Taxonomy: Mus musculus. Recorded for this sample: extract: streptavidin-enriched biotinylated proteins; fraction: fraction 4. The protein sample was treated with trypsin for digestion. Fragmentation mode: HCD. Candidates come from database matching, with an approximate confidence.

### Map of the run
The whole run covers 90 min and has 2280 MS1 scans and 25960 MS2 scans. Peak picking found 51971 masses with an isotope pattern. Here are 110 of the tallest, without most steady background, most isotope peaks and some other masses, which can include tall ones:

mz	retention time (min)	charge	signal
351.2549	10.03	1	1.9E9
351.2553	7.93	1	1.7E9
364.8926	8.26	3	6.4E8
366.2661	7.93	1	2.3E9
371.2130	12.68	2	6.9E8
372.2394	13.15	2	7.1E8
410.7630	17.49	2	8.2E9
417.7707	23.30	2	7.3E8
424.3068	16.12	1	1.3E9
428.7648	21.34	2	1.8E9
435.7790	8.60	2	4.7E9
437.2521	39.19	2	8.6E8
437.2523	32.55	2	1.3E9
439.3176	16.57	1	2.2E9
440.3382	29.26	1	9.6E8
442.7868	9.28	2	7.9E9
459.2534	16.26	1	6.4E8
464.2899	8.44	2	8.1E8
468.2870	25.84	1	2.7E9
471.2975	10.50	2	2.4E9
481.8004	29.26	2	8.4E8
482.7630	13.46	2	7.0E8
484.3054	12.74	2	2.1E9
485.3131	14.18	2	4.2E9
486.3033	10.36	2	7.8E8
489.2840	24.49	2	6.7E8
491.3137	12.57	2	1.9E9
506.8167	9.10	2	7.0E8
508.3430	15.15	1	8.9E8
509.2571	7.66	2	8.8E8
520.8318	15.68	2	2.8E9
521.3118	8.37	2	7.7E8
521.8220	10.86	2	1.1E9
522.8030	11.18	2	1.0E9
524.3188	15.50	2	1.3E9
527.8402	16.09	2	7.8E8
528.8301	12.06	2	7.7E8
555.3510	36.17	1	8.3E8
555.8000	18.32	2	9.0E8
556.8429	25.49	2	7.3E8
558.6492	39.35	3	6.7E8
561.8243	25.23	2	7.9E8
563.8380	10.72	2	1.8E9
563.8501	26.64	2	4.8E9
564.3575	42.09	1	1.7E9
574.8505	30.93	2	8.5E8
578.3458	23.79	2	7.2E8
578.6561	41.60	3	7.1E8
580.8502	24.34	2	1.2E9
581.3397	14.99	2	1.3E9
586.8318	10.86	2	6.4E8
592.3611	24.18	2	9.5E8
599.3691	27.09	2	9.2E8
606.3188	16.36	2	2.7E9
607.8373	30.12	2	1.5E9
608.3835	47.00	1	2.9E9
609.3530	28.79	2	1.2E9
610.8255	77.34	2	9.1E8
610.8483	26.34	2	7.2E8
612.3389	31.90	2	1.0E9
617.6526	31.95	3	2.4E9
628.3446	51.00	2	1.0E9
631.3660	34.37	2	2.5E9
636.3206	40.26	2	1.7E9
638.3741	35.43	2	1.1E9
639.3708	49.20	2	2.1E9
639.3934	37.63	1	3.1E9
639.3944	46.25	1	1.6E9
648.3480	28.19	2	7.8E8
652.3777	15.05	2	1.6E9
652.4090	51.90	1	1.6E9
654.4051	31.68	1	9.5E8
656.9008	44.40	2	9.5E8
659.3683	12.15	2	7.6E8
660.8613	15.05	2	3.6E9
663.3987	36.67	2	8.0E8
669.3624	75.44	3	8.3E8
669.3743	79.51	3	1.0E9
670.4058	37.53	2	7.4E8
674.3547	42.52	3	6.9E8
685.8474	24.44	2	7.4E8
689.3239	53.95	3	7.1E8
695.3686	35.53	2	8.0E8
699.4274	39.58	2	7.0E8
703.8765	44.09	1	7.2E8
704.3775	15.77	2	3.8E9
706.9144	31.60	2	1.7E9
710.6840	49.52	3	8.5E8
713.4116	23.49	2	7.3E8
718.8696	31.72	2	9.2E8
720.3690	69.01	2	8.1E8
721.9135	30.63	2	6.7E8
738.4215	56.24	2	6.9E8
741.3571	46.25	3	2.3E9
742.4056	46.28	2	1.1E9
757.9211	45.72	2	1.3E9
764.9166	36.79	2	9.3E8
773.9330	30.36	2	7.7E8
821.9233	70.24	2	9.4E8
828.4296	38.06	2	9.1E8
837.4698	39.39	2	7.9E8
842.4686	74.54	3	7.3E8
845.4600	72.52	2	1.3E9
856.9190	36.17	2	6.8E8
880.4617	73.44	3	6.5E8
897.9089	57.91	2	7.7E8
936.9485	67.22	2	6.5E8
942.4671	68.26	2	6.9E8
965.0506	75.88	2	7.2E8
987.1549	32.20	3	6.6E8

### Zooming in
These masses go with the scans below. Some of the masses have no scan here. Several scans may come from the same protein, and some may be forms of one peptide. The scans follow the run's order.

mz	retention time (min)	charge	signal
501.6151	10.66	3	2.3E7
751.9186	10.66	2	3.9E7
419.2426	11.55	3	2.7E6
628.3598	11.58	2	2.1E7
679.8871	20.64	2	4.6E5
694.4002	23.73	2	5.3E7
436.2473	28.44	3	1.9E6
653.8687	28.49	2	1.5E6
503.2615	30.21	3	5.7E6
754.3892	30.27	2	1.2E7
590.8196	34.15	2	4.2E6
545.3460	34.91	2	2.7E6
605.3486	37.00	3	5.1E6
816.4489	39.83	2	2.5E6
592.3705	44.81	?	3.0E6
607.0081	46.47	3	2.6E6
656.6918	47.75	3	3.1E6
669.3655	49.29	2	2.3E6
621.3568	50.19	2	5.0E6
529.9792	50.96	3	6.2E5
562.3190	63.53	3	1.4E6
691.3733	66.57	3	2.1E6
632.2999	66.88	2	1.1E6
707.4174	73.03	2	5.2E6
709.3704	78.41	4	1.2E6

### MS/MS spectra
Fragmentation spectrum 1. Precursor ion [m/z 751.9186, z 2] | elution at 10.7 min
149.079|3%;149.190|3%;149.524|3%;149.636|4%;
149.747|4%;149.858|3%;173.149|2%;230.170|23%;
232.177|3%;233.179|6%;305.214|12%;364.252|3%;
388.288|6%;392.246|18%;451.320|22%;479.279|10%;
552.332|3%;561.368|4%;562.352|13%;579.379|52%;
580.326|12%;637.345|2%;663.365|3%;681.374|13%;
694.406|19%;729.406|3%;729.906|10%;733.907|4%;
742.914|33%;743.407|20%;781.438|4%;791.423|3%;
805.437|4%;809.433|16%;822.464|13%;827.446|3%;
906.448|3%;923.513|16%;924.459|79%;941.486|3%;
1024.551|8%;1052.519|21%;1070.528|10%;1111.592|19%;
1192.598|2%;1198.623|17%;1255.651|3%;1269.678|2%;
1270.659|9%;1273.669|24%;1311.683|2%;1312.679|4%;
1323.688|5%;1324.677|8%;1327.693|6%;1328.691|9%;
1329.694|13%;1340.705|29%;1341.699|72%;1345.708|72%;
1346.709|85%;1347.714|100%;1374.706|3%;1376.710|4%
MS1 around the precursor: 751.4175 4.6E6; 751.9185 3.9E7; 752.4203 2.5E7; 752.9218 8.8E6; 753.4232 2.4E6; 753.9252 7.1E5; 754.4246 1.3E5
Ions assigned: 305.214 (whole tag); 364.252 (a(1)); 392.246 (b(1)); 451.320 (y(1)); 479.279 (b(2)); 552.332 (a(3)); 561.368 (y(2)-H2O); 562.352 (y(2)-NH3); 579.379 (y(2)); 580.326 (b(3)); 663.365 (b(4)-H2O); 681.374 (b(4)); 694.406 (y(3)); 742.914 (p-H2O^2); 743.407 (p-NH3^2); 781.438 (a(5)); 791.423 (b(5)-H2O); 805.437 (y(4)-NH3); 809.433 (b(5)); 822.464 (y(4)); 906.448 (b(6)-H2O); 923.513 (y(5)); 924.459 (b(6)); 1024.551 (y(6)); 1052.519 (b(7)); 1111.592 (y(7))
Best match: (tmtpro)-SSTTQDQK(tmtpro)
Posterior probability: 0.99
Competing matches: n/a
Source protein: Actin-binding protein WASF2 (Wasf2, Q8BH43)

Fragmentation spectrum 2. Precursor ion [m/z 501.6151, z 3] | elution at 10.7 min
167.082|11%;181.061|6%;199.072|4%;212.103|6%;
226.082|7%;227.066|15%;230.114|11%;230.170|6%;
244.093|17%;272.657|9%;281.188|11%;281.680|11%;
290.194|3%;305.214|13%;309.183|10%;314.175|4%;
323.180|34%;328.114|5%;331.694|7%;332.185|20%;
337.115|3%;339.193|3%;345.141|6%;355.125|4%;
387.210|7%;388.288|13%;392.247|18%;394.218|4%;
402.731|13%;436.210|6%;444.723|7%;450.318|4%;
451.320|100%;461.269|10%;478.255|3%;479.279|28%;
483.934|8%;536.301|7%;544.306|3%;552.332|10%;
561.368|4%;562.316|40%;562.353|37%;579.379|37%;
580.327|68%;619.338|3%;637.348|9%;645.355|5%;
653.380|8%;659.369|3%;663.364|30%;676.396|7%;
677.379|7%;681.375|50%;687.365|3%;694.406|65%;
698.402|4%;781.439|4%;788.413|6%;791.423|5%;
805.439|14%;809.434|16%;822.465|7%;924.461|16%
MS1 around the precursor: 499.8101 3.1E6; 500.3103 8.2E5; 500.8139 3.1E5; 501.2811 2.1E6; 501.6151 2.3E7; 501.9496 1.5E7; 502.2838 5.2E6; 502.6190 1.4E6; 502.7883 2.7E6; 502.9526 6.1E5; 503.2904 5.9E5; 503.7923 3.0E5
Same neutral mass as scan 1, at another charge and at about the same time. The peaks in common include scan 1's b(3), b(4), b(5), b(6), y(1), y(2), y(3) and y(4).
Ions assigned: 212.103 (int. TQ-H2O); 230.114 (int. TQ); 244.093 (int. QD); 281.680 (y(2)-NH3^2); 290.194 (y(2)^2); 305.214 (whole tag); 339.193 (y(3)-NH3^2); 345.141 (int. TQD); 392.247 (b(1)); 402.731 (y(4)-H2O^2); 451.320 (y(1)); 461.269 (b(2)-H2O); 479.279 (b(2)); 552.332 (a(3)); 561.368 (y(2)-H2O); 562.316 (b(3)-H2O); 562.353 (y(2)-NH3); 579.379 (y(2)); 580.327 (b(3)); 653.380 (a(4)); 663.364 (b(4)-H2O); 676.396 (y(3)-H2O); 677.379 (y(3)-NH3); 681.375 (b(4)); 694.406 (y(3)); 781.439 (a(5)); 791.423 (b(5)-H2O); 805.439 (y(4)-NH3); 809.434 (b(5)); 822.465 (y(4)); 924.461 (b(6))
Best match: (tmtpro)-SSTTQDQK(tmtpro)
Posterior probability: 0.99
Competing matches: n/a
Source protein: Actin-binding protein WASF2 (Wasf2, Q8BH43)

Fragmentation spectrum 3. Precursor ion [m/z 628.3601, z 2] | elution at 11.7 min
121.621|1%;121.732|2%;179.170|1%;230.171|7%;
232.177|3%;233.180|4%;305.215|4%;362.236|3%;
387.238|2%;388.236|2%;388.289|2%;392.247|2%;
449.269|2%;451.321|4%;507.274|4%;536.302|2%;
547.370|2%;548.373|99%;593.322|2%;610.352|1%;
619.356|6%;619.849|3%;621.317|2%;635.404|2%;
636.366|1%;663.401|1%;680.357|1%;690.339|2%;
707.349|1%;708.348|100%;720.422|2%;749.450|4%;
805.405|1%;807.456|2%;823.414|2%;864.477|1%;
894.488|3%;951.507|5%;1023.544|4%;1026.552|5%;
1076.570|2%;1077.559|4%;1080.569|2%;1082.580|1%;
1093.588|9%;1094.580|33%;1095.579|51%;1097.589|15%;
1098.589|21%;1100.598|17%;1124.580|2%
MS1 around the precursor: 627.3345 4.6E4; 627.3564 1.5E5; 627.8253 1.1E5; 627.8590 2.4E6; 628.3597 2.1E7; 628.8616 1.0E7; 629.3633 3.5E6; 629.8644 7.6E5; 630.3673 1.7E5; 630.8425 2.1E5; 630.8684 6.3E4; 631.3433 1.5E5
Ions assigned: 305.215 (whole tag); 362.236 (b(1)); 449.269 (b(2)); 451.321 (y(1)); 536.302 (b(3)); 548.373 (y(2)); 593.322 (b(4)); 619.356 (p-H2O^2); 619.849 (p-NH3^2); 663.401 (y(3)); 680.357 (a(5)); 690.339 (b(5)-H2O); 708.348 (b(5)); 720.422 (y(4)); 805.405 (b(6)); 807.456 (y(5)); 894.488 (y(6))
Best match: (tmtpro)-GSSGDPK(tmtpro)
Posterior probability: 0.99
Competing matches: n/a
Source protein: Serine/threonine-protein kinase MARK1 (Mark1, Q8VHJ5)

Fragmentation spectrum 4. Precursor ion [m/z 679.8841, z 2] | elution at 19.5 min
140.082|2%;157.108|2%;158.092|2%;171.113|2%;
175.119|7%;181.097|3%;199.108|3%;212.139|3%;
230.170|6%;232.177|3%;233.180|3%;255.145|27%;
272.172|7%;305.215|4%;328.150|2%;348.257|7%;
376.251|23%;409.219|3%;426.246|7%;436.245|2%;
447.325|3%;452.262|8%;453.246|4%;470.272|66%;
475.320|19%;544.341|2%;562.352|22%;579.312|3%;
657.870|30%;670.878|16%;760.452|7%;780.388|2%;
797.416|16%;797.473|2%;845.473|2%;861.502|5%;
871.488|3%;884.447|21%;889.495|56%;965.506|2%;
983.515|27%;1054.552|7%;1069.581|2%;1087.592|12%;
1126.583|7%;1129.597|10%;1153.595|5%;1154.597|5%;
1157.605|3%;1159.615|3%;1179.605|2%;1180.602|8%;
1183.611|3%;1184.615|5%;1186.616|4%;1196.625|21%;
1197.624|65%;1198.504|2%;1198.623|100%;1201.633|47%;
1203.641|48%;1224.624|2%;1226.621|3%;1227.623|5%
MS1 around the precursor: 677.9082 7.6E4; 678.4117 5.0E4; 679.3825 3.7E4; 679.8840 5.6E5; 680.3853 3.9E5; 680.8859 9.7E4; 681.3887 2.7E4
Ions assigned: 157.108 (y(1)-H2O); 158.092 (y(1)-NH3); 171.113 (int. PT-CO); 175.119 (y(1)); 181.097 (int. PT-H2O); 199.108 (int. PT); 255.145 (y(2)-NH3); 272.172 (y(2)); 305.215 (whole tag); 328.150 (int. PTE); 348.257 (a(1)); 376.251 (b(1)); 447.325 (a(2)); 452.262 (y(4)-H2O); 453.246 (y(4)-NH3); 470.272 (y(4)); 475.320 (b(2)); 544.341 (b(3)-H2O); 562.352 (b(3)); 670.878 (p-H2O^2); 760.452 (b(5)); 780.388 (y(7)-NH3); 797.416 (y(7)); 861.502 (a(6)); 871.488 (b(6)-H2O); 884.447 (y(8)); 889.495 (b(6)); 965.506 (y(9)-H2O); 983.515 (y(9)); 1069.581 (b(8)-H2O); 1087.592 (b(8))
Best match: (tmtpro)-AVSPTEPTPR
Posterior probability: 0.99
Competing matches: n/a
Source protein: GATOR2 complex protein WDR59 (Wdr59, Q8C0M0)

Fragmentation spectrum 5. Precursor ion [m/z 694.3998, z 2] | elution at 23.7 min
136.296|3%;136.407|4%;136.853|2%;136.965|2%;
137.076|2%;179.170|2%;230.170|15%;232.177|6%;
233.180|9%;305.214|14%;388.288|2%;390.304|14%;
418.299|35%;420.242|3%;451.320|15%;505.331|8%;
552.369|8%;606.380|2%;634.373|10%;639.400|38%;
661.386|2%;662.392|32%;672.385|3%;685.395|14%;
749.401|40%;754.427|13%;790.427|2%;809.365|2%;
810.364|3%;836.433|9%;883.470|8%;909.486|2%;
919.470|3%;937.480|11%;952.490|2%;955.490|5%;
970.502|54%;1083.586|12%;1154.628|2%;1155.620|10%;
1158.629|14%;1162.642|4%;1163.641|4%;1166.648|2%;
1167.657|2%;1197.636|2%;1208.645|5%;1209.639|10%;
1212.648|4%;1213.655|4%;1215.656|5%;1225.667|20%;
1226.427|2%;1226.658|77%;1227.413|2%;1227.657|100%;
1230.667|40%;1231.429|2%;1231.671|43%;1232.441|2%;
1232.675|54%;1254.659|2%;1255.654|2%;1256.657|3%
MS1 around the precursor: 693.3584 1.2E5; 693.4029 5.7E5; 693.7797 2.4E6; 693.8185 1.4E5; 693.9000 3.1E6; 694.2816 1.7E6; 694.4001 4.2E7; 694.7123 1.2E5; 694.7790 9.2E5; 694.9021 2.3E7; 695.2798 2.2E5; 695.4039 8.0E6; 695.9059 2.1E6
Ions assigned: 305.214 (whole tag); 390.304 (a(1)); 418.299 (b(1)); 451.320 (y(1)); 505.331 (b(2)); 552.369 (y(2)); 606.380 (a(3)); 634.373 (b(3)); 639.400 (y(3)); 685.395 (p-H2O^2); 749.401 (b(4)); 754.427 (y(4)); 836.433 (b(5)); 883.470 (y(5)); 909.486 (a(6)); 919.470 (b(6)-H2O); 937.480 (b(6)); 952.490 (y(6)-H2O); 970.502 (y(6))
Best match: (tmtpro)-ISEDSTK(tmtpro)
Posterior probability: 0.99
Competing matches: n/a
Source protein: DmX-like protein 2 (Dmxl2, Q8BPN8)

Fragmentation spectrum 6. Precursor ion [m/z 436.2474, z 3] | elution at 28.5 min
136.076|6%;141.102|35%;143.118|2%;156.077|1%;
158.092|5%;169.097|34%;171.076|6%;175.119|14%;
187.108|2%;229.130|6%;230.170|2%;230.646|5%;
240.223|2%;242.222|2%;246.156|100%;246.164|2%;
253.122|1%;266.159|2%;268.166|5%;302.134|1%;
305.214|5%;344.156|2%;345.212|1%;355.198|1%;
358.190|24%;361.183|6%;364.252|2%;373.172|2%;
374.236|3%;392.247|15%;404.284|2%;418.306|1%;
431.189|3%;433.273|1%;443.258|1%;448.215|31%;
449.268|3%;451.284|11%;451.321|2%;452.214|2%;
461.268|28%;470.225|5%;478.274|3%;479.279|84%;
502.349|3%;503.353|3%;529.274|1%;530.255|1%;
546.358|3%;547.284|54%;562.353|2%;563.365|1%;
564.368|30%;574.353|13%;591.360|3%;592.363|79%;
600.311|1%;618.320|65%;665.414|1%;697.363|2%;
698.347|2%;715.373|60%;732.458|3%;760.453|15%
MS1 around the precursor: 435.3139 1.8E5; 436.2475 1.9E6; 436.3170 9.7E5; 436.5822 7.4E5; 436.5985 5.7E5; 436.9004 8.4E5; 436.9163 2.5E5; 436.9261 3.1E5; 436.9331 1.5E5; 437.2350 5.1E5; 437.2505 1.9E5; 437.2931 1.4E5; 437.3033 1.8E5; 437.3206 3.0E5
Ions assigned: 141.102 (int. PA-CO); 158.092 (y(1)-NH3); 169.097 (int. PA); 175.119 (y(1)); 187.108 (int. VS); 229.130 (y(2)-NH3); 246.156 (y(2)); 268.166 (int. PAV); 302.134 (int. VSD); 305.214 (whole tag); 344.156 (y(3)-NH3); 355.198 (int. PAVS); 358.190 (y(7)^2); 361.183 (y(3)); 364.252 (a(1)); 373.172 (int. AVSD); 392.247 (b(1)); 431.189 (y(4)-NH3); 448.215 (y(4)); 451.284 (a(2)); 461.268 (b(2)-H2O); 470.225 (int. PAVSD); 479.279 (b(2)); 529.274 (y(5)-H2O); 530.255 (y(5)-NH3); 547.284 (y(5)); 564.368 (a(3)); 574.353 (b(3)-H2O); 592.363 (b(3)); 600.311 (y(6)-H2O); 618.320 (y(6)); 697.363 (y(7)-H2O); 698.347 (y(7)-NH3); 715.373 (y(7)); 732.458 (a(5)); 760.453 (b(5))
Best match: (tmtpro)-SSLPAVSDAR
Posterior probability: 0.99
Competing matches: n/a
Source protein: Actin-binding protein WASF2 (Wasf2, Q8BH43)

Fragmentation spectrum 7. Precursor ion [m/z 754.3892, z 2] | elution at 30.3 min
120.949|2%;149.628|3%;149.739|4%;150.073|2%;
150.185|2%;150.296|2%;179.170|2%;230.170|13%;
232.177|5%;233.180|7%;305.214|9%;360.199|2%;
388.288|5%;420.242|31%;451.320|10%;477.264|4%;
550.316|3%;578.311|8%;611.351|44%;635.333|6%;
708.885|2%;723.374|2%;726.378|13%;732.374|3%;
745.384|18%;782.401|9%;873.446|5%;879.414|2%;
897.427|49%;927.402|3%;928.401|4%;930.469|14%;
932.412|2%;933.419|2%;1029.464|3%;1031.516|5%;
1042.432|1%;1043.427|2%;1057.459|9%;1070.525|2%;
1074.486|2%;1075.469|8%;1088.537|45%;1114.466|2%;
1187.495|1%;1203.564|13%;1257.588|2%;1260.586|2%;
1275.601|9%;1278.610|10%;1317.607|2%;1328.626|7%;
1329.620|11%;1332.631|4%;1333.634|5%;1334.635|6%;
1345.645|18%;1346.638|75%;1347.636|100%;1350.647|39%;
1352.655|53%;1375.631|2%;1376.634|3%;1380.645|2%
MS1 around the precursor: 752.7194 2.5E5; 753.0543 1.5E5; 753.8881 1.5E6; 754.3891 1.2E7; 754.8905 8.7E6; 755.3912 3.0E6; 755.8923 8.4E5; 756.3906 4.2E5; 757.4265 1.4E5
Ions assigned: 305.214 (whole tag); 420.242 (b(1)); 451.320 (y(1)); 477.264 (b(2)); 550.316 (a(3)); 578.311 (b(3)); 611.351 (y(2)); 635.333 (b(4)); 726.378 (y(3)); 745.384 (p-H2O^2); 782.401 (b(5)); 873.446 (y(4)); 879.414 (b(6)-H2O); 897.427 (b(6)); 930.469 (y(5)); 1029.464 (a(7)); 1031.516 (y(6)); 1057.459 (b(7)); 1070.525 (y(7)-H2O); 1088.537 (y(7))
Best match: (tmtpro)-DGTGFDC(cam)K(tmtpro)
Posterior probability: 0.99
Competing matches: n/a
Source protein: DmX-like protein 2 (Dmxl2, Q8BPN8)

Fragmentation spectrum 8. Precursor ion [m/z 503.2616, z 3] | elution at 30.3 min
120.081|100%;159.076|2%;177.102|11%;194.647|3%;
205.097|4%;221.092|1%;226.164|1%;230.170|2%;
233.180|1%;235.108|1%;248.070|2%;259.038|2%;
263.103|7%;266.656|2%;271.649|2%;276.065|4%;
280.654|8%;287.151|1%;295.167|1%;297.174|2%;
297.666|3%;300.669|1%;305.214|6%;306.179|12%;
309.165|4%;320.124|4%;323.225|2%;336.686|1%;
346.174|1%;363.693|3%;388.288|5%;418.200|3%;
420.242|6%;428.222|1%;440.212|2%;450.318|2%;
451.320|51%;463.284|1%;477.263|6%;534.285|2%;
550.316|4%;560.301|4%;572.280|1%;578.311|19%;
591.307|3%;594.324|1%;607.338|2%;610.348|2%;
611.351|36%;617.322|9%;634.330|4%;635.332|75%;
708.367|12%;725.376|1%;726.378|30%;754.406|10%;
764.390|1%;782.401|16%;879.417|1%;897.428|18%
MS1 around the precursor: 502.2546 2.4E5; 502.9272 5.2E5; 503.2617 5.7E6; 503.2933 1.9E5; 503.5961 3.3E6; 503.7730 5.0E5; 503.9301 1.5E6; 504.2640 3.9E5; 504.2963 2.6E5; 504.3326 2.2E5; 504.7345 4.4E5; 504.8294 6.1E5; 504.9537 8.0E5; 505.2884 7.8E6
Same neutral mass as scan 7, in a different charge state and at about the same time. Recurring here: that scan's b(2), b(3), b(4), b(5), b(6), y(1), y(2) and y(3).
Ions assigned: 120.081 (imm. F); 159.076 (int. GT); 177.102 (int. GF-CO); 205.097 (int. GF); 226.164 (y(1)^2); 235.108 (int. FD-CO); 248.070 (int. DC(cam)-CO); 263.103 (int. FD); 276.065 (int. DC(cam)); 297.666 (y(2)-NH3^2); 305.214 (whole tag); 306.179 (y(2)^2); 320.124 (int. GFD); 363.693 (y(3)^2); 420.242 (b(1)); 428.222 (y(4)-H2O^2); 451.320 (y(1)); 477.263 (b(2)); 550.316 (a(3)); 560.301 (b(3)-H2O); 578.311 (b(3)); 594.324 (y(2)-NH3); 607.338 (a(4)); 611.351 (y(2)); 617.322 (b(4)-H2O); 635.332 (b(4)); 708.367 (y(3)-H2O); 726.378 (y(3)); 754.406 (a(5)); 764.390 (b(5)-H2O); 782.401 (b(5)); 879.417 (b(6)-H2O); 897.428 (b(6))
Best match: (tmtpro)-DGTGFDC(cam)K(tmtpro)
Posterior probability: 0.99
Competing matches: n/a
Source protein: DmX-like protein 2 (Dmxl2, Q8BPN8)

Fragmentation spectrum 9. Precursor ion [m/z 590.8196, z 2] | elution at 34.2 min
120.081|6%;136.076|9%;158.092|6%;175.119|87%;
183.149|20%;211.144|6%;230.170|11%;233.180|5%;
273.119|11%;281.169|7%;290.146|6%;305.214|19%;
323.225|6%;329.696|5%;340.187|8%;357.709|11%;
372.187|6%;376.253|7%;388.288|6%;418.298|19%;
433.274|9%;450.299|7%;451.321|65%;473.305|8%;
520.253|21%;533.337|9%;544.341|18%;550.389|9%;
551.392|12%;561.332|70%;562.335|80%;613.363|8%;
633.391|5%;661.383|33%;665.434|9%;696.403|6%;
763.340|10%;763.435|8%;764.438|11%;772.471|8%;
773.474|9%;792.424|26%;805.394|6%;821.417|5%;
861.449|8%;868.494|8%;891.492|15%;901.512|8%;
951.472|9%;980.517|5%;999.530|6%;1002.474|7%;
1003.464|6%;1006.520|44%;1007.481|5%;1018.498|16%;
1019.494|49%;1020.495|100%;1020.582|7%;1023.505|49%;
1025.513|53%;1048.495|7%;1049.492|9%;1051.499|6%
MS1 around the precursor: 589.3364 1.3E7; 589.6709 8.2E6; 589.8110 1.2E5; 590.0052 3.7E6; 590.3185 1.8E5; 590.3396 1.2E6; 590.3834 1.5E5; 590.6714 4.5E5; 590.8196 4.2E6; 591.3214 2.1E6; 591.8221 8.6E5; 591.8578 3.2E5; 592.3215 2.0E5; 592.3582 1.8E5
Ions assigned: 158.092 (y(1)-NH3); 175.119 (y(1)); 273.119 (y(2)-NH3); 290.146 (y(2)); 305.214 (whole tag); 372.187 (y(3)-NH3); 418.298 (b(1)); 520.253 (y(4)); 633.391 (a(3)); 661.383 (b(3)); 763.340 (y(6)); 792.424 (b(4)); 891.492 (b(5)); 1006.520 (b(6))
Best match: (tmtpro)-INEMVDR
Posterior probability: 0.95
Competing matches: n/a
Source protein: N-acetyl-D-glucosamine kinase (Nagk, Q9QZ08)

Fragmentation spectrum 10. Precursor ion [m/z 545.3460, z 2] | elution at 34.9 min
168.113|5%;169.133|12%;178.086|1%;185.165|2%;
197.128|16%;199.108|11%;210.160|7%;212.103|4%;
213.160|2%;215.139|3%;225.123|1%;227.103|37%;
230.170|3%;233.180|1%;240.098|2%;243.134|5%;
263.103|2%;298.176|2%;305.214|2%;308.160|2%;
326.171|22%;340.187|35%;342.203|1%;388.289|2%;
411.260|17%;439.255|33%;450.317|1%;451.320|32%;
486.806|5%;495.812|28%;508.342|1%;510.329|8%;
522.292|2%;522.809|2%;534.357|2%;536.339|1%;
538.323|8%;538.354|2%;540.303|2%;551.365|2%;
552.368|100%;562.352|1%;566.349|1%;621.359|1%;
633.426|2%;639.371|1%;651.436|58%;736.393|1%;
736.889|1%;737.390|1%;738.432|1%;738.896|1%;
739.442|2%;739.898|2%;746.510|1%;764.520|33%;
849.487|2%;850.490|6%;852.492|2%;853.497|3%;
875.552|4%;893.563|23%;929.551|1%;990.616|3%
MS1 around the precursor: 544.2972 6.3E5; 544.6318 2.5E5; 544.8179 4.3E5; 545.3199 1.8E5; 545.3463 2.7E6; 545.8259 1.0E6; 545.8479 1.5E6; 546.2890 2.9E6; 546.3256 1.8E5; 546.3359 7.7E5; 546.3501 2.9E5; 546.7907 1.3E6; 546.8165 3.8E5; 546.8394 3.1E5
Ions assigned: 169.133 (a(2)); 185.165 (int. LV-CO); 197.128 (b(2)); 199.108 (int. PE-CO); 213.160 (int. LV); 215.139 (int. EL-CO); 225.123 (int. EL-H2O); 227.103 (int. PE); 243.134 (int. EL); 298.176 (a(3)); 305.214 (whole tag); 308.160 (b(3)-H2O); 326.171 (b(3)); 340.187 (int. PEL); 342.203 (int. ELV); 411.260 (a(4)); 439.255 (b(4)); 451.320 (y(1)); 486.806 (y(6)-H2O^2); 495.812 (y(6)^2); 510.329 (a(5)); 534.357 (y(2)-H2O); 536.339 (p-H2O^2); 538.323 (b(5)); 540.303 (int. PELVT); 552.368 (y(2)); 621.359 (b(6)-H2O); 633.426 (y(3)-H2O); 639.371 (b(6)); 651.436 (y(3)); 746.510 (y(4)-H2O); 764.520 (y(4)); 875.552 (y(5)-H2O); 893.563 (y(5)); 990.616 (y(6))
Best match: VPELVTK(tmtpro)
Posterior probability: 0.99
Competing matches: n/a
Source protein: Unconventional myosin-XVIIIa (Myo18a, Q9JMH9)

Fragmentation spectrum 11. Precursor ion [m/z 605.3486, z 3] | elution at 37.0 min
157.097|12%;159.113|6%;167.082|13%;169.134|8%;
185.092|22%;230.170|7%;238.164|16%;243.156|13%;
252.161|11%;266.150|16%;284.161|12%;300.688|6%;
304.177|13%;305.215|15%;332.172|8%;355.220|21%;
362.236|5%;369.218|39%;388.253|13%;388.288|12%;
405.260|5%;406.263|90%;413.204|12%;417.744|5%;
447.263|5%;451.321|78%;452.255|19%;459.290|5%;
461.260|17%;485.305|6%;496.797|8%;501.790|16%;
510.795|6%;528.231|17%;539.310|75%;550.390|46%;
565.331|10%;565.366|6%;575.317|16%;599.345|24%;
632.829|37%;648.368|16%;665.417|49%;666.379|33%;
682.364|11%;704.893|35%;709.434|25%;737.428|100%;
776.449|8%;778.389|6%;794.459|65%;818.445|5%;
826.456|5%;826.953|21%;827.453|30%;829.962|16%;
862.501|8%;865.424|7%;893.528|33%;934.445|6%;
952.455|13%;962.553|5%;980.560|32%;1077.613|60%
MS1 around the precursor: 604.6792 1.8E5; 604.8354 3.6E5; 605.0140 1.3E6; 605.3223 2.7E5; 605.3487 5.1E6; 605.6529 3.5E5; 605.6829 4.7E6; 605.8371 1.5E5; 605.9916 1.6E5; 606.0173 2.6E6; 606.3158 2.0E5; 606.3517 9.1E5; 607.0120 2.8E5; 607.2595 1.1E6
Ions assigned: 157.097 (int. PS-CO); 167.082 (int. PS-H2O); 185.092 (int. PS); 266.150 (int. PSV-H2O); 284.161 (int. PSV); 305.215 (whole tag); 332.172 (int. PPH); 369.218 (b(4)^2); 406.263 (b(1)); 413.204 (int. PSVE); 417.744 (b(5)^2); 447.263 (y(5)^2); 451.321 (y(1)); 452.255 (b(6)-H2O^2); 461.260 (b(6)^2); 485.305 (b(2)-H2O); 501.790 (b(7)-H2O^2); 510.795 (b(7)^2); 528.231 (int. PSVED); 539.310 (y(7)^2); 550.390 (y(2)); 575.317 (b(8)^2); 599.345 (p-H2O^3); 632.829 (b(9)^2); 665.417 (y(3)); 682.364 (b(10)^2); 704.893 (y(10)^2); 709.434 (a(4)); 737.428 (b(4)); 776.449 (y(4)-H2O); 794.459 (y(4)); 893.528 (y(5)); 962.553 (y(6)-H2O); 980.560 (y(6)); 1077.613 (y(7))
Best match: (tmtpro)-TPPHPSVEDVK(tmtpro)
Posterior probability: 0.99
Competing matches: n/a
Source protein: DmX-like protein 2 (Dmxl2, Q8BPN8)

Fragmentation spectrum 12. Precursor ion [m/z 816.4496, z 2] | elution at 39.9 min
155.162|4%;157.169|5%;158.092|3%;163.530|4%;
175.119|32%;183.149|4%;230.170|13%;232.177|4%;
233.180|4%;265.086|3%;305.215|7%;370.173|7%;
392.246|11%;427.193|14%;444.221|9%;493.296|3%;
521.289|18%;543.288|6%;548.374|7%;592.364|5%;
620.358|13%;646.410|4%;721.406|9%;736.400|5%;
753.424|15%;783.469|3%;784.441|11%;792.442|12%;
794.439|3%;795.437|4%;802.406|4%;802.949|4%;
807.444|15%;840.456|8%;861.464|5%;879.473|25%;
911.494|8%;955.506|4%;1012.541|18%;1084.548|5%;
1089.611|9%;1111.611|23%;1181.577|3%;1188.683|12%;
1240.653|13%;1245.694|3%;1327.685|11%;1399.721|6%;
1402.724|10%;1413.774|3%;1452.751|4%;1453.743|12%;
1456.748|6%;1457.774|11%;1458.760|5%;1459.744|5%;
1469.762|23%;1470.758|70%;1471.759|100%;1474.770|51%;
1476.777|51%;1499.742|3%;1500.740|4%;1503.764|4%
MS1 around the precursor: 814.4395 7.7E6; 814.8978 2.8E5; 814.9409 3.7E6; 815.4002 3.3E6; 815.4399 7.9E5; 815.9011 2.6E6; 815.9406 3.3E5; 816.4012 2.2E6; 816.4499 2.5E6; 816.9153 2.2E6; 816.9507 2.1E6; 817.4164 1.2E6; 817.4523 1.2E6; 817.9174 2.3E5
Ions assigned: 158.092 (y(1)-NH3); 175.119 (y(1)); 305.215 (whole tag); 370.173 (y(3)-NH3); 392.246 (b(1)); 427.193 (y(4)-NH3); 444.221 (y(4)); 493.296 (a(2)); 521.289 (b(2)); 543.288 (y(5)); 592.364 (a(3)); 620.358 (b(3)); 721.406 (b(4)); 736.400 (y(7)-NH3); 753.424 (y(7)); 792.442 (b(5)); 807.444 (p-H2O^2); 840.456 (y(8)); 861.464 (b(6)-H2O); 879.473 (b(6)); 911.494 (y(9)); 1012.541 (y(10)); 1089.611 (b(8)); 1111.611 (y(11)); 1188.683 (b(9)); 1240.653 (y(12)); 1245.694 (b(10)); 1457.774 (b(12))
Best match: (tmtpro)-SEVTASPLVGPDR
Posterior probability: 0.99
Competing matches: n/a
Source protein: Serine/threonine-protein kinase MARK1 (Mark1, Q8VHJ5)

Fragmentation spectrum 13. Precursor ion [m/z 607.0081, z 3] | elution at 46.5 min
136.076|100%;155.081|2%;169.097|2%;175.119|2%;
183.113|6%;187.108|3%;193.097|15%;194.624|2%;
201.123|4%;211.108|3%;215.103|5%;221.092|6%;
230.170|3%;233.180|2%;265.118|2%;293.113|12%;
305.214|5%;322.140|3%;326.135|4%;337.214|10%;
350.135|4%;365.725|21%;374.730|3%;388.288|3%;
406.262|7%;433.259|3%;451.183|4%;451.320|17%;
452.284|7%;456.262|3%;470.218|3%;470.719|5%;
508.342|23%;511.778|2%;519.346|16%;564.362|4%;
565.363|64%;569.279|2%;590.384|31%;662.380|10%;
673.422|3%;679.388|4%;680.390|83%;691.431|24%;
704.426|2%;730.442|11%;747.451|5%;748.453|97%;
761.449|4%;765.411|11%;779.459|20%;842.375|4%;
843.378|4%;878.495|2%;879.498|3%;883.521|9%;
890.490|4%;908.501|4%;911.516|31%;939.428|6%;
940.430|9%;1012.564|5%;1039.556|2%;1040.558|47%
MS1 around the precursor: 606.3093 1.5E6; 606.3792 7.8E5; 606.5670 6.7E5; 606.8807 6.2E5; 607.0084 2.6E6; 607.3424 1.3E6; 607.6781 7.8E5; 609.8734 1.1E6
Ions assigned: 136.076 (imm. Y); 187.108 (int. VD-CO); 193.097 (int. GY-CO); 215.103 (int. VD); 221.092 (int. GY); 265.118 (int. YE-CO); 293.113 (int. YE); 305.214 (whole tag); 322.140 (int. TGY); 350.135 (int. GYE); 406.262 (b(1)); 451.183 (int. TGYE); 451.320 (y(1)); 508.342 (y(2)); 519.346 (b(2)); 565.363 (y(3)); 590.384 (b(3)); 662.380 (y(4)-H2O); 673.422 (b(4)-H2O); 680.390 (y(4)); 691.431 (b(4)); 730.442 (b(5)-H2O); 748.453 (b(5)); 761.449 (y(5)-H2O); 779.459 (y(5)); 883.521 (a(6)); 890.490 (y(6)-H2O); 908.501 (y(6)); 911.516 (b(6)); 1012.564 (a(7)); 1040.558 (b(7))
Best match: (tmtpro)-TLATGYEVDGGK(tmtpro)
Posterior probability: 0.99
Competing matches: n/a
Source protein: DmX-like protein 2 (Dmxl2, Q8BPN8)

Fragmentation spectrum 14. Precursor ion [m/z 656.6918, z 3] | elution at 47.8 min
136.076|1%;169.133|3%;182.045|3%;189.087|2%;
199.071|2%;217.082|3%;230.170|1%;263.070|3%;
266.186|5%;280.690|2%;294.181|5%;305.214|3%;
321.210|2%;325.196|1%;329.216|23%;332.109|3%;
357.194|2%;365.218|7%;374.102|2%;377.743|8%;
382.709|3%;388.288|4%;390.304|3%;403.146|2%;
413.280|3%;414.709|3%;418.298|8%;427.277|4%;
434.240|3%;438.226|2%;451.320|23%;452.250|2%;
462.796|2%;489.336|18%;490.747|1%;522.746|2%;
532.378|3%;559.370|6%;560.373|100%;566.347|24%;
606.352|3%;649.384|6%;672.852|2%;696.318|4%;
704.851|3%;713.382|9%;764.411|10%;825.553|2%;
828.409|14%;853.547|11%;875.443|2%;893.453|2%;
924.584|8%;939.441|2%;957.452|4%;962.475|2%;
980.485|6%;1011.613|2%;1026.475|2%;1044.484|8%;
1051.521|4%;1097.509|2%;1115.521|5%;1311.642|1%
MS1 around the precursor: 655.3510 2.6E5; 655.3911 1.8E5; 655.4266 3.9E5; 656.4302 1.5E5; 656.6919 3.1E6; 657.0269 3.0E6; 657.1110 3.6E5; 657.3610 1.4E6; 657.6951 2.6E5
Ions assigned: 189.087 (int. SE-CO); 199.071 (int. SE-H2O); 217.082 (int. SE); 263.070 (int. DM(ox)); 294.181 (int. PPV); 305.214 (whole tag); 325.196 (y(3)-CH4SO^2); 332.109 (int. SED); 357.194 (y(3)^2); 365.218 (int. APPV); 382.709 (y(4)-CH4SO^2); 390.304 (a(1)); 403.146 (int. ASED); 414.709 (y(4)^2); 418.298 (b(1)); 451.320 (y(1)); 452.250 (int. PPVAS); 489.336 (b(2)); 490.747 (y(6)-CH4SO^2); 522.746 (y(6)^2); 532.378 (a(3)); 560.373 (b(3)); 566.347 (y(2)); 649.384 (y(3)-CH4SO); 672.852 (y(10)-CH4SO^2); 704.851 (y(10)^2); 713.382 (y(3)); 764.411 (y(4)-CH4SO); 825.553 (a(6)); 828.409 (y(4)); 853.547 (b(6)); 893.453 (y(5)-CH4SO); 924.584 (b(7)); 939.441 (y(5)-H2O); 957.452 (y(5)); 980.485 (y(6)-CH4SO); 1011.613 (b(8)); 1026.475 (y(6)-H2O); 1044.484 (y(6)); 1051.521 (y(7)-CH4SO); 1097.509 (y(7)-H2O); 1115.521 (y(7)); 1311.642 (y(9))
Best match: (tmtpro)-IAAPPVASEDM(ox)DK(tmtpro)
Posterior probability: 0.99
Competing matches: n/a
Source protein: DmX-like protein 2 (Dmxl2, Q8BPN8)

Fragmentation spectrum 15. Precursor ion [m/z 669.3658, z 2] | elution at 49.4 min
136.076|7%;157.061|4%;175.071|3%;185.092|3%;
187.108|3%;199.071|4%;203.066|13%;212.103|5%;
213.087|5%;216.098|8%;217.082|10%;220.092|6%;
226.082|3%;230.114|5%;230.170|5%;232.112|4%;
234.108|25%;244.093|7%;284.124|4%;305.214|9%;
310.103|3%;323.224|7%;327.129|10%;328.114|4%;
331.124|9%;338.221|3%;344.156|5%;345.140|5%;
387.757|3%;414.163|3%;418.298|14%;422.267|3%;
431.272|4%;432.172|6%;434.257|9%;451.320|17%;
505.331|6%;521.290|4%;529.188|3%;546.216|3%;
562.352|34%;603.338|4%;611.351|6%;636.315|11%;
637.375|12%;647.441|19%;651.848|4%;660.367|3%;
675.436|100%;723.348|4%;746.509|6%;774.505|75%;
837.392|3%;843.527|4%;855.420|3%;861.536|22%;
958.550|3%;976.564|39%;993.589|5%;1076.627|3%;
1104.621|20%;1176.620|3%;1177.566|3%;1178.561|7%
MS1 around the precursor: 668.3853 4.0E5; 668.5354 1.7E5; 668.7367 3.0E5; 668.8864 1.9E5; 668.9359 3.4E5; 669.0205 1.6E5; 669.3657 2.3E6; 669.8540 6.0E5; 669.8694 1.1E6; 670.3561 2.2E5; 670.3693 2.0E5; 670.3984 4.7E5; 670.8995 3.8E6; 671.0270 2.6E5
Ions assigned: 175.071 (int. SD-CO); 187.108 (int. VS); 203.066 (int. SD); 212.103 (int. QT-H2O); 216.098 (y(2)-H2O); 217.082 (y(2)-NH3); 230.114 (int. QT); 234.108 (y(2)); 244.093 (int. DQ); 305.214 (whole tag); 331.124 (int. SDQ); 344.156 (y(3)-H2O); 345.140 (y(3)-NH3); 418.298 (b(1)); 432.172 (int. SDQT); 505.331 (b(2)); 546.216 (y(5)-H2O); 562.352 (b(3)); 647.441 (a(4)); 675.436 (b(4)); 746.509 (a(5)); 774.505 (b(5)); 843.527 (b(6)-H2O); 861.536 (b(6)); 958.550 (b(7)-H2O); 976.564 (b(7)); 1076.627 (a(8)); 1104.621 (b(8))
Best match: (tmtpro)-LSGIVSDQTN
Posterior probability: 0.99
Competing matches: n/a
Source protein: DmX-like protein 2 (Dmxl2, Q8BPN8)

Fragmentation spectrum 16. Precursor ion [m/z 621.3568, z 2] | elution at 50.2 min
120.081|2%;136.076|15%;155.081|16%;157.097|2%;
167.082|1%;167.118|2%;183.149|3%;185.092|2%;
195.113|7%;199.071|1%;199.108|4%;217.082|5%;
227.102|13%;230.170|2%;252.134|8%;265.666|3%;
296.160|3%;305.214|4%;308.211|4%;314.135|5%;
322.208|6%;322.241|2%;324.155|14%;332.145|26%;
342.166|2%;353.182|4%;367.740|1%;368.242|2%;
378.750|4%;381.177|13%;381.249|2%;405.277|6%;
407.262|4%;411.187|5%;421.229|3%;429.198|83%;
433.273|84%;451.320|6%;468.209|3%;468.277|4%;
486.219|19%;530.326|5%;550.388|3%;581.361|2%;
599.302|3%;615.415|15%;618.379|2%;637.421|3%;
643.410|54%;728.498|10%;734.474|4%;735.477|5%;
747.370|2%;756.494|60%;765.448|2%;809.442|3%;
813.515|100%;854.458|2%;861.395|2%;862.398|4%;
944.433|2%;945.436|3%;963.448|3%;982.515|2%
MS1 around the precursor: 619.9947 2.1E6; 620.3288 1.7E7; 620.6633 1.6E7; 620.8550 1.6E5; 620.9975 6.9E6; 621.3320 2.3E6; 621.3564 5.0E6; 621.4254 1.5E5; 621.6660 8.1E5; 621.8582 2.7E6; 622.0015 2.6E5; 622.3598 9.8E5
Ions assigned: 155.081 (int. GP); 167.118 (int. PP-CO); 195.113 (int. PP); 199.108 (int. PE-CO); 217.082 (y(2)-H2O); 227.102 (int. PE); 252.134 (int. GPP); 305.214 (whole tag); 314.135 (y(3)-H2O); 324.155 (int. PPE); 332.145 (y(3)); 381.177 (int. GPPE); 381.249 (int. PLLG); 405.277 (a(1)); 411.187 (y(4)-H2O); 429.198 (y(4)); 433.273 (b(1)); 468.209 (y(5)-H2O); 486.219 (y(5)); 530.326 (b(2)); 599.302 (y(6)); 615.415 (a(3)); 643.410 (b(3)); 728.498 (a(4)); 756.494 (b(4)); 809.442 (y(8)); 813.515 (b(5))
Best match: (tmtpro)-QPLLGPPES
Posterior probability: 0.99
Competing matches: n/a
Source protein: Eukaryotic translation initiation factor 3 subunit C (Eif3c, Q8R1B4)

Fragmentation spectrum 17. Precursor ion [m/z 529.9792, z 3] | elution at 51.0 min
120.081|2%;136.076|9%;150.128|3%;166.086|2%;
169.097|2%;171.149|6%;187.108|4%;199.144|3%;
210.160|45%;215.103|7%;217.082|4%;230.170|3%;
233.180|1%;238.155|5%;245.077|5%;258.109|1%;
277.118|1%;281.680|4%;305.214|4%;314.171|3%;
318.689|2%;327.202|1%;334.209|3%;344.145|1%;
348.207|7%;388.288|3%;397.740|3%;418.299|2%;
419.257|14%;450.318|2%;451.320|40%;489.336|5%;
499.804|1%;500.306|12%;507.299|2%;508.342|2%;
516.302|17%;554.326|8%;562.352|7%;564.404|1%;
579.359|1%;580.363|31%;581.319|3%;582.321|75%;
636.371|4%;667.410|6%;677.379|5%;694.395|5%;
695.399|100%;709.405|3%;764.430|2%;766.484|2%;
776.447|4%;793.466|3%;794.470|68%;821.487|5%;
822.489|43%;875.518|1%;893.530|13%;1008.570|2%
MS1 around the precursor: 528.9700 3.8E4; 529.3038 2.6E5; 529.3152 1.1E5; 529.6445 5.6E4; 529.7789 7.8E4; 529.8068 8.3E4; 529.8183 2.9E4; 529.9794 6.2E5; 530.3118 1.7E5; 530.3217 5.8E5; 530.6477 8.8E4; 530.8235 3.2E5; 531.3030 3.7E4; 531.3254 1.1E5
Ions assigned: 136.076 (imm. Y); 171.149 (int. VV-CO); 187.108 (int. VD-CO); 199.144 (int. VV); 215.103 (int. VD); 217.082 (int. DE-CO); 245.077 (int. DE); 281.680 (y(2)-H2O^2); 305.214 (whole tag); 314.171 (int. VVD); 344.145 (int. VDE); 419.257 (b(1)); 451.320 (y(1)); 554.326 (a(2)); 562.352 (y(2)-H2O); 580.363 (y(2)); 582.321 (b(2)); 667.410 (a(3)); 677.379 (y(3)-H2O); 695.399 (b(3)); 766.484 (a(4)); 776.447 (y(4)-H2O); 794.470 (b(4)); 1008.570 (b(6))
Best match: (tmtpro)-NYIVVDEK(tmtpro)
Posterior probability: 0.99
Competing matches: n/a
Source protein: Unconventional myosin-XVIIIa (Myo18a, Q9JMH9)

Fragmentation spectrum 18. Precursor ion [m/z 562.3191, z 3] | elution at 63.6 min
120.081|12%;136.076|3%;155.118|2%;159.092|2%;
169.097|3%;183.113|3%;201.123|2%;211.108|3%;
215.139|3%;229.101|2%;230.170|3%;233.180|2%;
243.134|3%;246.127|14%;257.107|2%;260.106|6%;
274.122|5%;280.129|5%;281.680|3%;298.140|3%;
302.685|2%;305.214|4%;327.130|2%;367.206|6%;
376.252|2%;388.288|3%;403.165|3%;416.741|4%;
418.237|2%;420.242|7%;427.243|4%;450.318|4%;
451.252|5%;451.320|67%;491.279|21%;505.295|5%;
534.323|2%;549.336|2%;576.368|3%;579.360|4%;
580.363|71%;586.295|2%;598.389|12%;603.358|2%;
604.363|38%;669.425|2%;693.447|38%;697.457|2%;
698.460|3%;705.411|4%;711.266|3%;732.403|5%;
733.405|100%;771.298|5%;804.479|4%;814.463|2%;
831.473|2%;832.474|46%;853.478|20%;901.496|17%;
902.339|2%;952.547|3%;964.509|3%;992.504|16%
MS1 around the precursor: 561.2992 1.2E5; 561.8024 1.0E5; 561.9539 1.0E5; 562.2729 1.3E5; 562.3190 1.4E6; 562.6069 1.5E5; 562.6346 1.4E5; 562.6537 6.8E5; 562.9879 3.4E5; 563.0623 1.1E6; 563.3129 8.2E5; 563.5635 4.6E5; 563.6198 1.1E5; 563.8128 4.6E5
Ions assigned: 215.139 (int. IE-CO); 243.134 (int. IE); 246.127 (int. C(cam)L-CO); 260.106 (int. VC(cam)); 274.122 (int. C(cam)L); 281.680 (y(2)-H2O^2); 305.214 (whole tag); 403.165 (int. C(cam)LE); 418.237 (y(4)-H2O^2); 420.242 (b(1)); 427.243 (y(4)^2); 451.320 (y(1)); 491.279 (b(2)); 576.368 (a(3)); 580.363 (y(2)); 604.363 (b(3)); 693.447 (y(3)); 705.411 (a(4)); 733.405 (b(4)); 804.479 (a(5)); 814.463 (b(5)-H2O); 832.474 (b(5)); 853.478 (y(4)); 952.547 (y(5)); 964.509 (a(6)); 992.504 (b(6))
Best match: (tmtpro)-DAIEVC(cam)LEK(tmtpro)
Posterior probability: 0.99
Competing matches: n/a
Source protein: DmX-like protein 2 (Dmxl2, Q8BPN8) (or a close relative)

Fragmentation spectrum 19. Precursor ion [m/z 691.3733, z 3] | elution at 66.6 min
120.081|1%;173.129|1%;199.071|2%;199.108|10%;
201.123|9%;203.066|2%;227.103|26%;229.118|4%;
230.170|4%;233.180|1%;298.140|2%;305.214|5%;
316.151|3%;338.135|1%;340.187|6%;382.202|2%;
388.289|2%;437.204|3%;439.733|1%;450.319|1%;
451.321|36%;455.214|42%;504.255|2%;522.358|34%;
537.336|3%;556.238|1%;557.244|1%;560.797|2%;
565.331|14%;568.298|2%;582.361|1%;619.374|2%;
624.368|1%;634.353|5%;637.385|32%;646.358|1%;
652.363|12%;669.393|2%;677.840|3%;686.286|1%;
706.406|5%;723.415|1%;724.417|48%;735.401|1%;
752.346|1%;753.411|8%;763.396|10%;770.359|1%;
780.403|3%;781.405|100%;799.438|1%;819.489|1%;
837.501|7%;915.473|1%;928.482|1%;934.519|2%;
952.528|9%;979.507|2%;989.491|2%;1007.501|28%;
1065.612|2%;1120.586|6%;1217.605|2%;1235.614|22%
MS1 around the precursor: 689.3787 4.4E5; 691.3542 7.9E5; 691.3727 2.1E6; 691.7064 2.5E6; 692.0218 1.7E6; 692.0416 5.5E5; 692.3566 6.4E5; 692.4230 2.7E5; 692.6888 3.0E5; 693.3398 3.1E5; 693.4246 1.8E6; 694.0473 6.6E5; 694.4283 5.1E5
Ions assigned: 173.129 (int. LS-CO); 199.108 (int. EP-CO); 201.123 (int. LS); 203.066 (int. SD); 227.103 (int. EP); 229.118 (int. LD); 298.140 (int. DLS-H2O); 305.214 (whole tag); 316.151 (int. DLS); 340.187 (int. PEL); 451.321 (y(1)); 455.214 (int. PELD); 522.358 (y(2)); 537.336 (a(2)); 565.331 (b(2)); 568.298 (int. PELDL); 619.374 (y(3)-H2O); 624.368 (a(3)); 634.353 (b(3)-H2O); 637.385 (y(3)); 646.358 (y(9)^2); 652.363 (b(3)); 706.406 (y(4)-H2O); 724.417 (y(4)); 753.411 (a(4)); 763.396 (b(4)-H2O); 781.405 (b(4)); 819.489 (y(5)-H2O); 837.501 (y(5)); 934.519 (y(6)-H2O); 952.528 (y(6)); 979.507 (a(6)); 989.491 (b(6)-H2O); 1007.501 (b(6)); 1065.612 (y(7)); 1120.586 (b(7)); 1217.605 (b(8)-H2O); 1235.614 (b(8))
Best match: (tmtpro)-PYSEPELDLSDAK(tmtpro)
Posterior probability: 0.99
Competing matches: n/a
Source protein: Serine/threonine-protein kinase MARK1 (Mark1, Q8VHJ5)

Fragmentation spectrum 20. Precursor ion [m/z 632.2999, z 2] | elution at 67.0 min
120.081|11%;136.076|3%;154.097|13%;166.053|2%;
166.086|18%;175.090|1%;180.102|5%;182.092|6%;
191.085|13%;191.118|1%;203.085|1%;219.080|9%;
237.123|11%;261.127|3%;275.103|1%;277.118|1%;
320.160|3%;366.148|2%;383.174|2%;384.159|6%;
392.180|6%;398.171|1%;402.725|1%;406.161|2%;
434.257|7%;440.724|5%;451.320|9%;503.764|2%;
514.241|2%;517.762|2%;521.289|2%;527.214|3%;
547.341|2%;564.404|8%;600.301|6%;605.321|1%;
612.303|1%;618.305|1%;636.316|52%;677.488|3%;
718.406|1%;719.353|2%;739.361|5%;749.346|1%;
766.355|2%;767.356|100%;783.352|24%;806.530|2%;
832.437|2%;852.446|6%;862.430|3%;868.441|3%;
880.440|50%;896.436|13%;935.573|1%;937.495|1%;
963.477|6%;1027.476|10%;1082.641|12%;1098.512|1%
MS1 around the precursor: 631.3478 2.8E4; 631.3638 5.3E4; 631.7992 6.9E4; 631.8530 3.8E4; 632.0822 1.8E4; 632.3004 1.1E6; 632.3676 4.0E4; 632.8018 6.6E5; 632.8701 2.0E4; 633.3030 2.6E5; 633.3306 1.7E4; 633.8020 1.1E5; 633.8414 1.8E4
Ions assigned: 120.081 (imm. F); 166.086 (y(1)); 191.085 (int. M(ox)A-CO); 219.080 (int. M(ox)A); 237.123 (y(2)); 261.127 (int. IM(ox)); 320.160 (y(3)-CH4SO); 366.148 (y(3)-H2O); 384.159 (y(3)); 434.257 (b(1)); 521.289 (b(2)); 600.301 (p-CH4SO^2); 618.305 (b(3)-H2O); 636.316 (b(3)); 739.361 (a(4)); 749.346 (b(4)-H2O); 767.356 (b(4)); 852.446 (a(5)); 862.430 (b(5)-H2O); 880.440 (b(5)); 963.477 (b(6)-CH4SO); 1027.476 (b(6)); 1098.512 (b(7))
Best match: (tmtpro)-ESDMIM(ox)AF
Posterior probability: 0.99
Competing matches: n/a
Source protein: DmX-like protein 2 (Dmxl2, Q8BPN8)

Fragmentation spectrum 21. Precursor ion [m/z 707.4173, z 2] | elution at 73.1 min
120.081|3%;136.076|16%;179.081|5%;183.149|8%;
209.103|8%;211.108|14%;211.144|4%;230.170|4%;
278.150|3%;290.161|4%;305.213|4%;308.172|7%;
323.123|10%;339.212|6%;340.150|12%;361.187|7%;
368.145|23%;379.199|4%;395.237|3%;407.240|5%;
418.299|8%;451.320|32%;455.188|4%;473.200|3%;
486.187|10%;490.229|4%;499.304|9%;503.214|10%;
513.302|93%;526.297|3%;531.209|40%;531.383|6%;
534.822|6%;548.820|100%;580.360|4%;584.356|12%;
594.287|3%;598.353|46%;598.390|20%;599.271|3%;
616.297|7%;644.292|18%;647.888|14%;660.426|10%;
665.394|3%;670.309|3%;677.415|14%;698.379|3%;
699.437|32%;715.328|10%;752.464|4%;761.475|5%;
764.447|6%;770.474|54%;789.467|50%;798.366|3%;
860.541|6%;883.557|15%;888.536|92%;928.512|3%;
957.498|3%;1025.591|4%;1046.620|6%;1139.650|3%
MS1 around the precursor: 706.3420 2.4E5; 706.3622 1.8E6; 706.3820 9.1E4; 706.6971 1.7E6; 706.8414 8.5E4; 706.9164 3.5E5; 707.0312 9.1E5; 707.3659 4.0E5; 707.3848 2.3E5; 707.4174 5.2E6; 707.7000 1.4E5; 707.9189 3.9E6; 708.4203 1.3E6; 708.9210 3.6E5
Ions assigned: 209.103 (int. HA); 305.213 (whole tag); 308.172 (int. VHA); 407.240 (int. VHAV); 418.299 (b(1)); 513.302 (b(6)^2); 526.297 (y(5)); 531.383 (b(2)); 548.820 (b(7)^2); 598.353 (b(8)^2); 647.888 (b(9)^2); 660.426 (b(3)); 761.475 (a(4)); 789.467 (b(4)); 860.541 (a(5)); 888.536 (b(5)); 1025.591 (b(6))
Best match: (tmtpro)-LIEEVHAVVT
Posterior probability: 0.99
Competing matches: n/a
Source protein: AP-2 complex subunit sigma (Ap2s1, P62743)

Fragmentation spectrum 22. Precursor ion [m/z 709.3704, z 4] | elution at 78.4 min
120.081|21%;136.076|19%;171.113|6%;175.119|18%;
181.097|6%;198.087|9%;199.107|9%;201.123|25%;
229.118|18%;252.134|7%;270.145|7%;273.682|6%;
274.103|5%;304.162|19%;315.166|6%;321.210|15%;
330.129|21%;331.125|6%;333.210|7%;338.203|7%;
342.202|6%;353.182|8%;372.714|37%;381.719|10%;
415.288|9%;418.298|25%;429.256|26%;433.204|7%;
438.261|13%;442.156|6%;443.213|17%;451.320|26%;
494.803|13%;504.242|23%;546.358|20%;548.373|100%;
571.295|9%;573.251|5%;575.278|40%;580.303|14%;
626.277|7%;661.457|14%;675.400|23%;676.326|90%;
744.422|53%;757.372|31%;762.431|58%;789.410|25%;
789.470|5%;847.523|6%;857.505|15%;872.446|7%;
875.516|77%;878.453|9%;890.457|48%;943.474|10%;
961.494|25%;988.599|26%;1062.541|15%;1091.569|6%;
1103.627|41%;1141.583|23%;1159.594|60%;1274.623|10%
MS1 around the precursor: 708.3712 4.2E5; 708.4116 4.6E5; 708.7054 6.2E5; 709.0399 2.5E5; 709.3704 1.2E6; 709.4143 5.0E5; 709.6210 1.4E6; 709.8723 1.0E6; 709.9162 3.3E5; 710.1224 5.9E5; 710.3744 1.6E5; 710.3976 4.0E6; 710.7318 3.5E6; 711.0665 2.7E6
Ions assigned: 171.113 (int. PT-CO); 175.119 (y(1)); 181.097 (int. PT-H2O); 199.107 (int. PT); 201.123 (int. SL); 229.118 (int. ID); 252.134 (int. PTA-H2O); 270.145 (int. PTA); 274.103 (int. EGS); 304.162 (y(2)); 330.129 (int. AEE); 331.125 (int. GSAD); 342.202 (int. LID); 418.298 (b(1)); 433.204 (y(3)); 504.242 (y(4)); 546.358 (b(2)); 571.295 (y(11)-H2O^2); 575.278 (y(5)); 580.303 (y(11)^2); 675.400 (b(3)); 676.326 (y(6)); 744.422 (b(4)-H2O); 762.431 (b(4)); 789.410 (y(7)); 847.523 (a(5)); 857.505 (b(5)-H2O); 872.446 (y(8)-H2O); 875.516 (b(5)); 890.457 (y(8)); 961.494 (y(9)); 988.599 (b(6)); 1062.541 (y(10)); 1103.627 (b(7)); 1141.583 (y(11)-H2O); 1159.594 (y(11)); 1274.623 (y(12))
Best match: (tmtpro)-IQESLIDLEGSADPTATLTAAEER
Posterior probability: 0.99
Competing matches: n/a
Source protein: Syndetin (Vps50, Q8CI71)

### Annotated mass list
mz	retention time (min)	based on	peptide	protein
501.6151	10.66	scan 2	(tmtpro)-SSTTQDQK(tmtpro)	Wasf2
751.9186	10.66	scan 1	(tmtpro)-SSTTQDQK(tmtpro)	Wasf2
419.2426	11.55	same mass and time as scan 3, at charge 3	(tmtpro)-GSSGDPK(tmtpro)	Mark1
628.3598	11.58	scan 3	(tmtpro)-GSSGDPK(tmtpro)	Mark1
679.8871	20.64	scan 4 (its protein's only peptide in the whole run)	(tmtpro)-AVSPTEPTPR	Wdr59 (rests on one peptide)
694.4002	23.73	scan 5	(tmtpro)-ISEDSTK(tmtpro)	Dmxl2
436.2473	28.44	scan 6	(tmtpro)-SSLPAVSDAR	Wasf2
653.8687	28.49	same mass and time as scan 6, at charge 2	(tmtpro)-SSLPAVSDAR	Wasf2
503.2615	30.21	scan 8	(tmtpro)-DGTGFDC(cam)K(tmtpro)	Dmxl2
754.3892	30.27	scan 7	(tmtpro)-DGTGFDC(cam)K(tmtpro)	Dmxl2
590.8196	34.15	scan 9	(tmtpro)-INEMVDR	Nagk
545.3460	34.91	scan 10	VPELVTK(tmtpro)	Myo18a
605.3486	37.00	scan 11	(tmtpro)-TPPHPSVEDVK(tmtpro)	Dmxl2
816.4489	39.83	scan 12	(tmtpro)-SEVTASPLVGPDR	Mark1
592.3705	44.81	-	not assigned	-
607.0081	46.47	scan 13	(tmtpro)-TLATGYEVDGGK(tmtpro)	Dmxl2
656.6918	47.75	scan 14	(tmtpro)-IAAPPVASEDM(ox)DK(tmtpro)	Dmxl2
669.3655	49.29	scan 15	(tmtpro)-LSGIVSDQTN	Dmxl2
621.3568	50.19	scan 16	(tmtpro)-QPLLGPPES	Eif3c
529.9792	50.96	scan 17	(tmtpro)-NYIVVDEK(tmtpro)	Myo18a
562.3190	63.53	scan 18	(tmtpro)-DAIEVC(cam)LEK(tmtpro)	Dmxl2 (or a close relative)
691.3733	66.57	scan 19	(tmtpro)-PYSEPELDLSDAK(tmtpro)	Mark1
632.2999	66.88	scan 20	(tmtpro)-ESDMIM(ox)AF	Dmxl2
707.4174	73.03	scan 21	(tmtpro)-LIEEVHAVVT	Ap2s1
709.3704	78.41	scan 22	(tmtpro)-IQESLIDLEGSADPTATLTAAEER	Vps50

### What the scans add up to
- Scans 1, 2 and 6: 2 peptides of Actin-binding protein WASF2 (Wasf2, Q8BH43). These scans cover residues 102-109 and 427-436 of its 497 residues.
- Scans 3, 12 and 19: 3 peptides of Serine/threonine-protein kinase MARK1 (Mark1, Q8VHJ5). These scans cover residues 322-334, 470-482 and 679-685 of its 795 residues.
- Scans 5, 7, 8, 11, 13, 14, 15, 18 and 20: 8 peptides of DmX-like protein 2 (Dmxl2, Q8BPN8). These scans cover residues 1198-1207, 1444-1450, 1735-1743, 1781-1788, 2052-2063, 2237-2247, 2397-2409 and 2655-2662 of its 3032 residues. 1 of the peptides could also come from a close relative.
- Scans 10 and 17: 2 peptides of Unconventional myosin-XVIIIa (Myo18a, Q9JMH9). These scans cover residues 193-199 and 1135-1142 of its 2050 residues.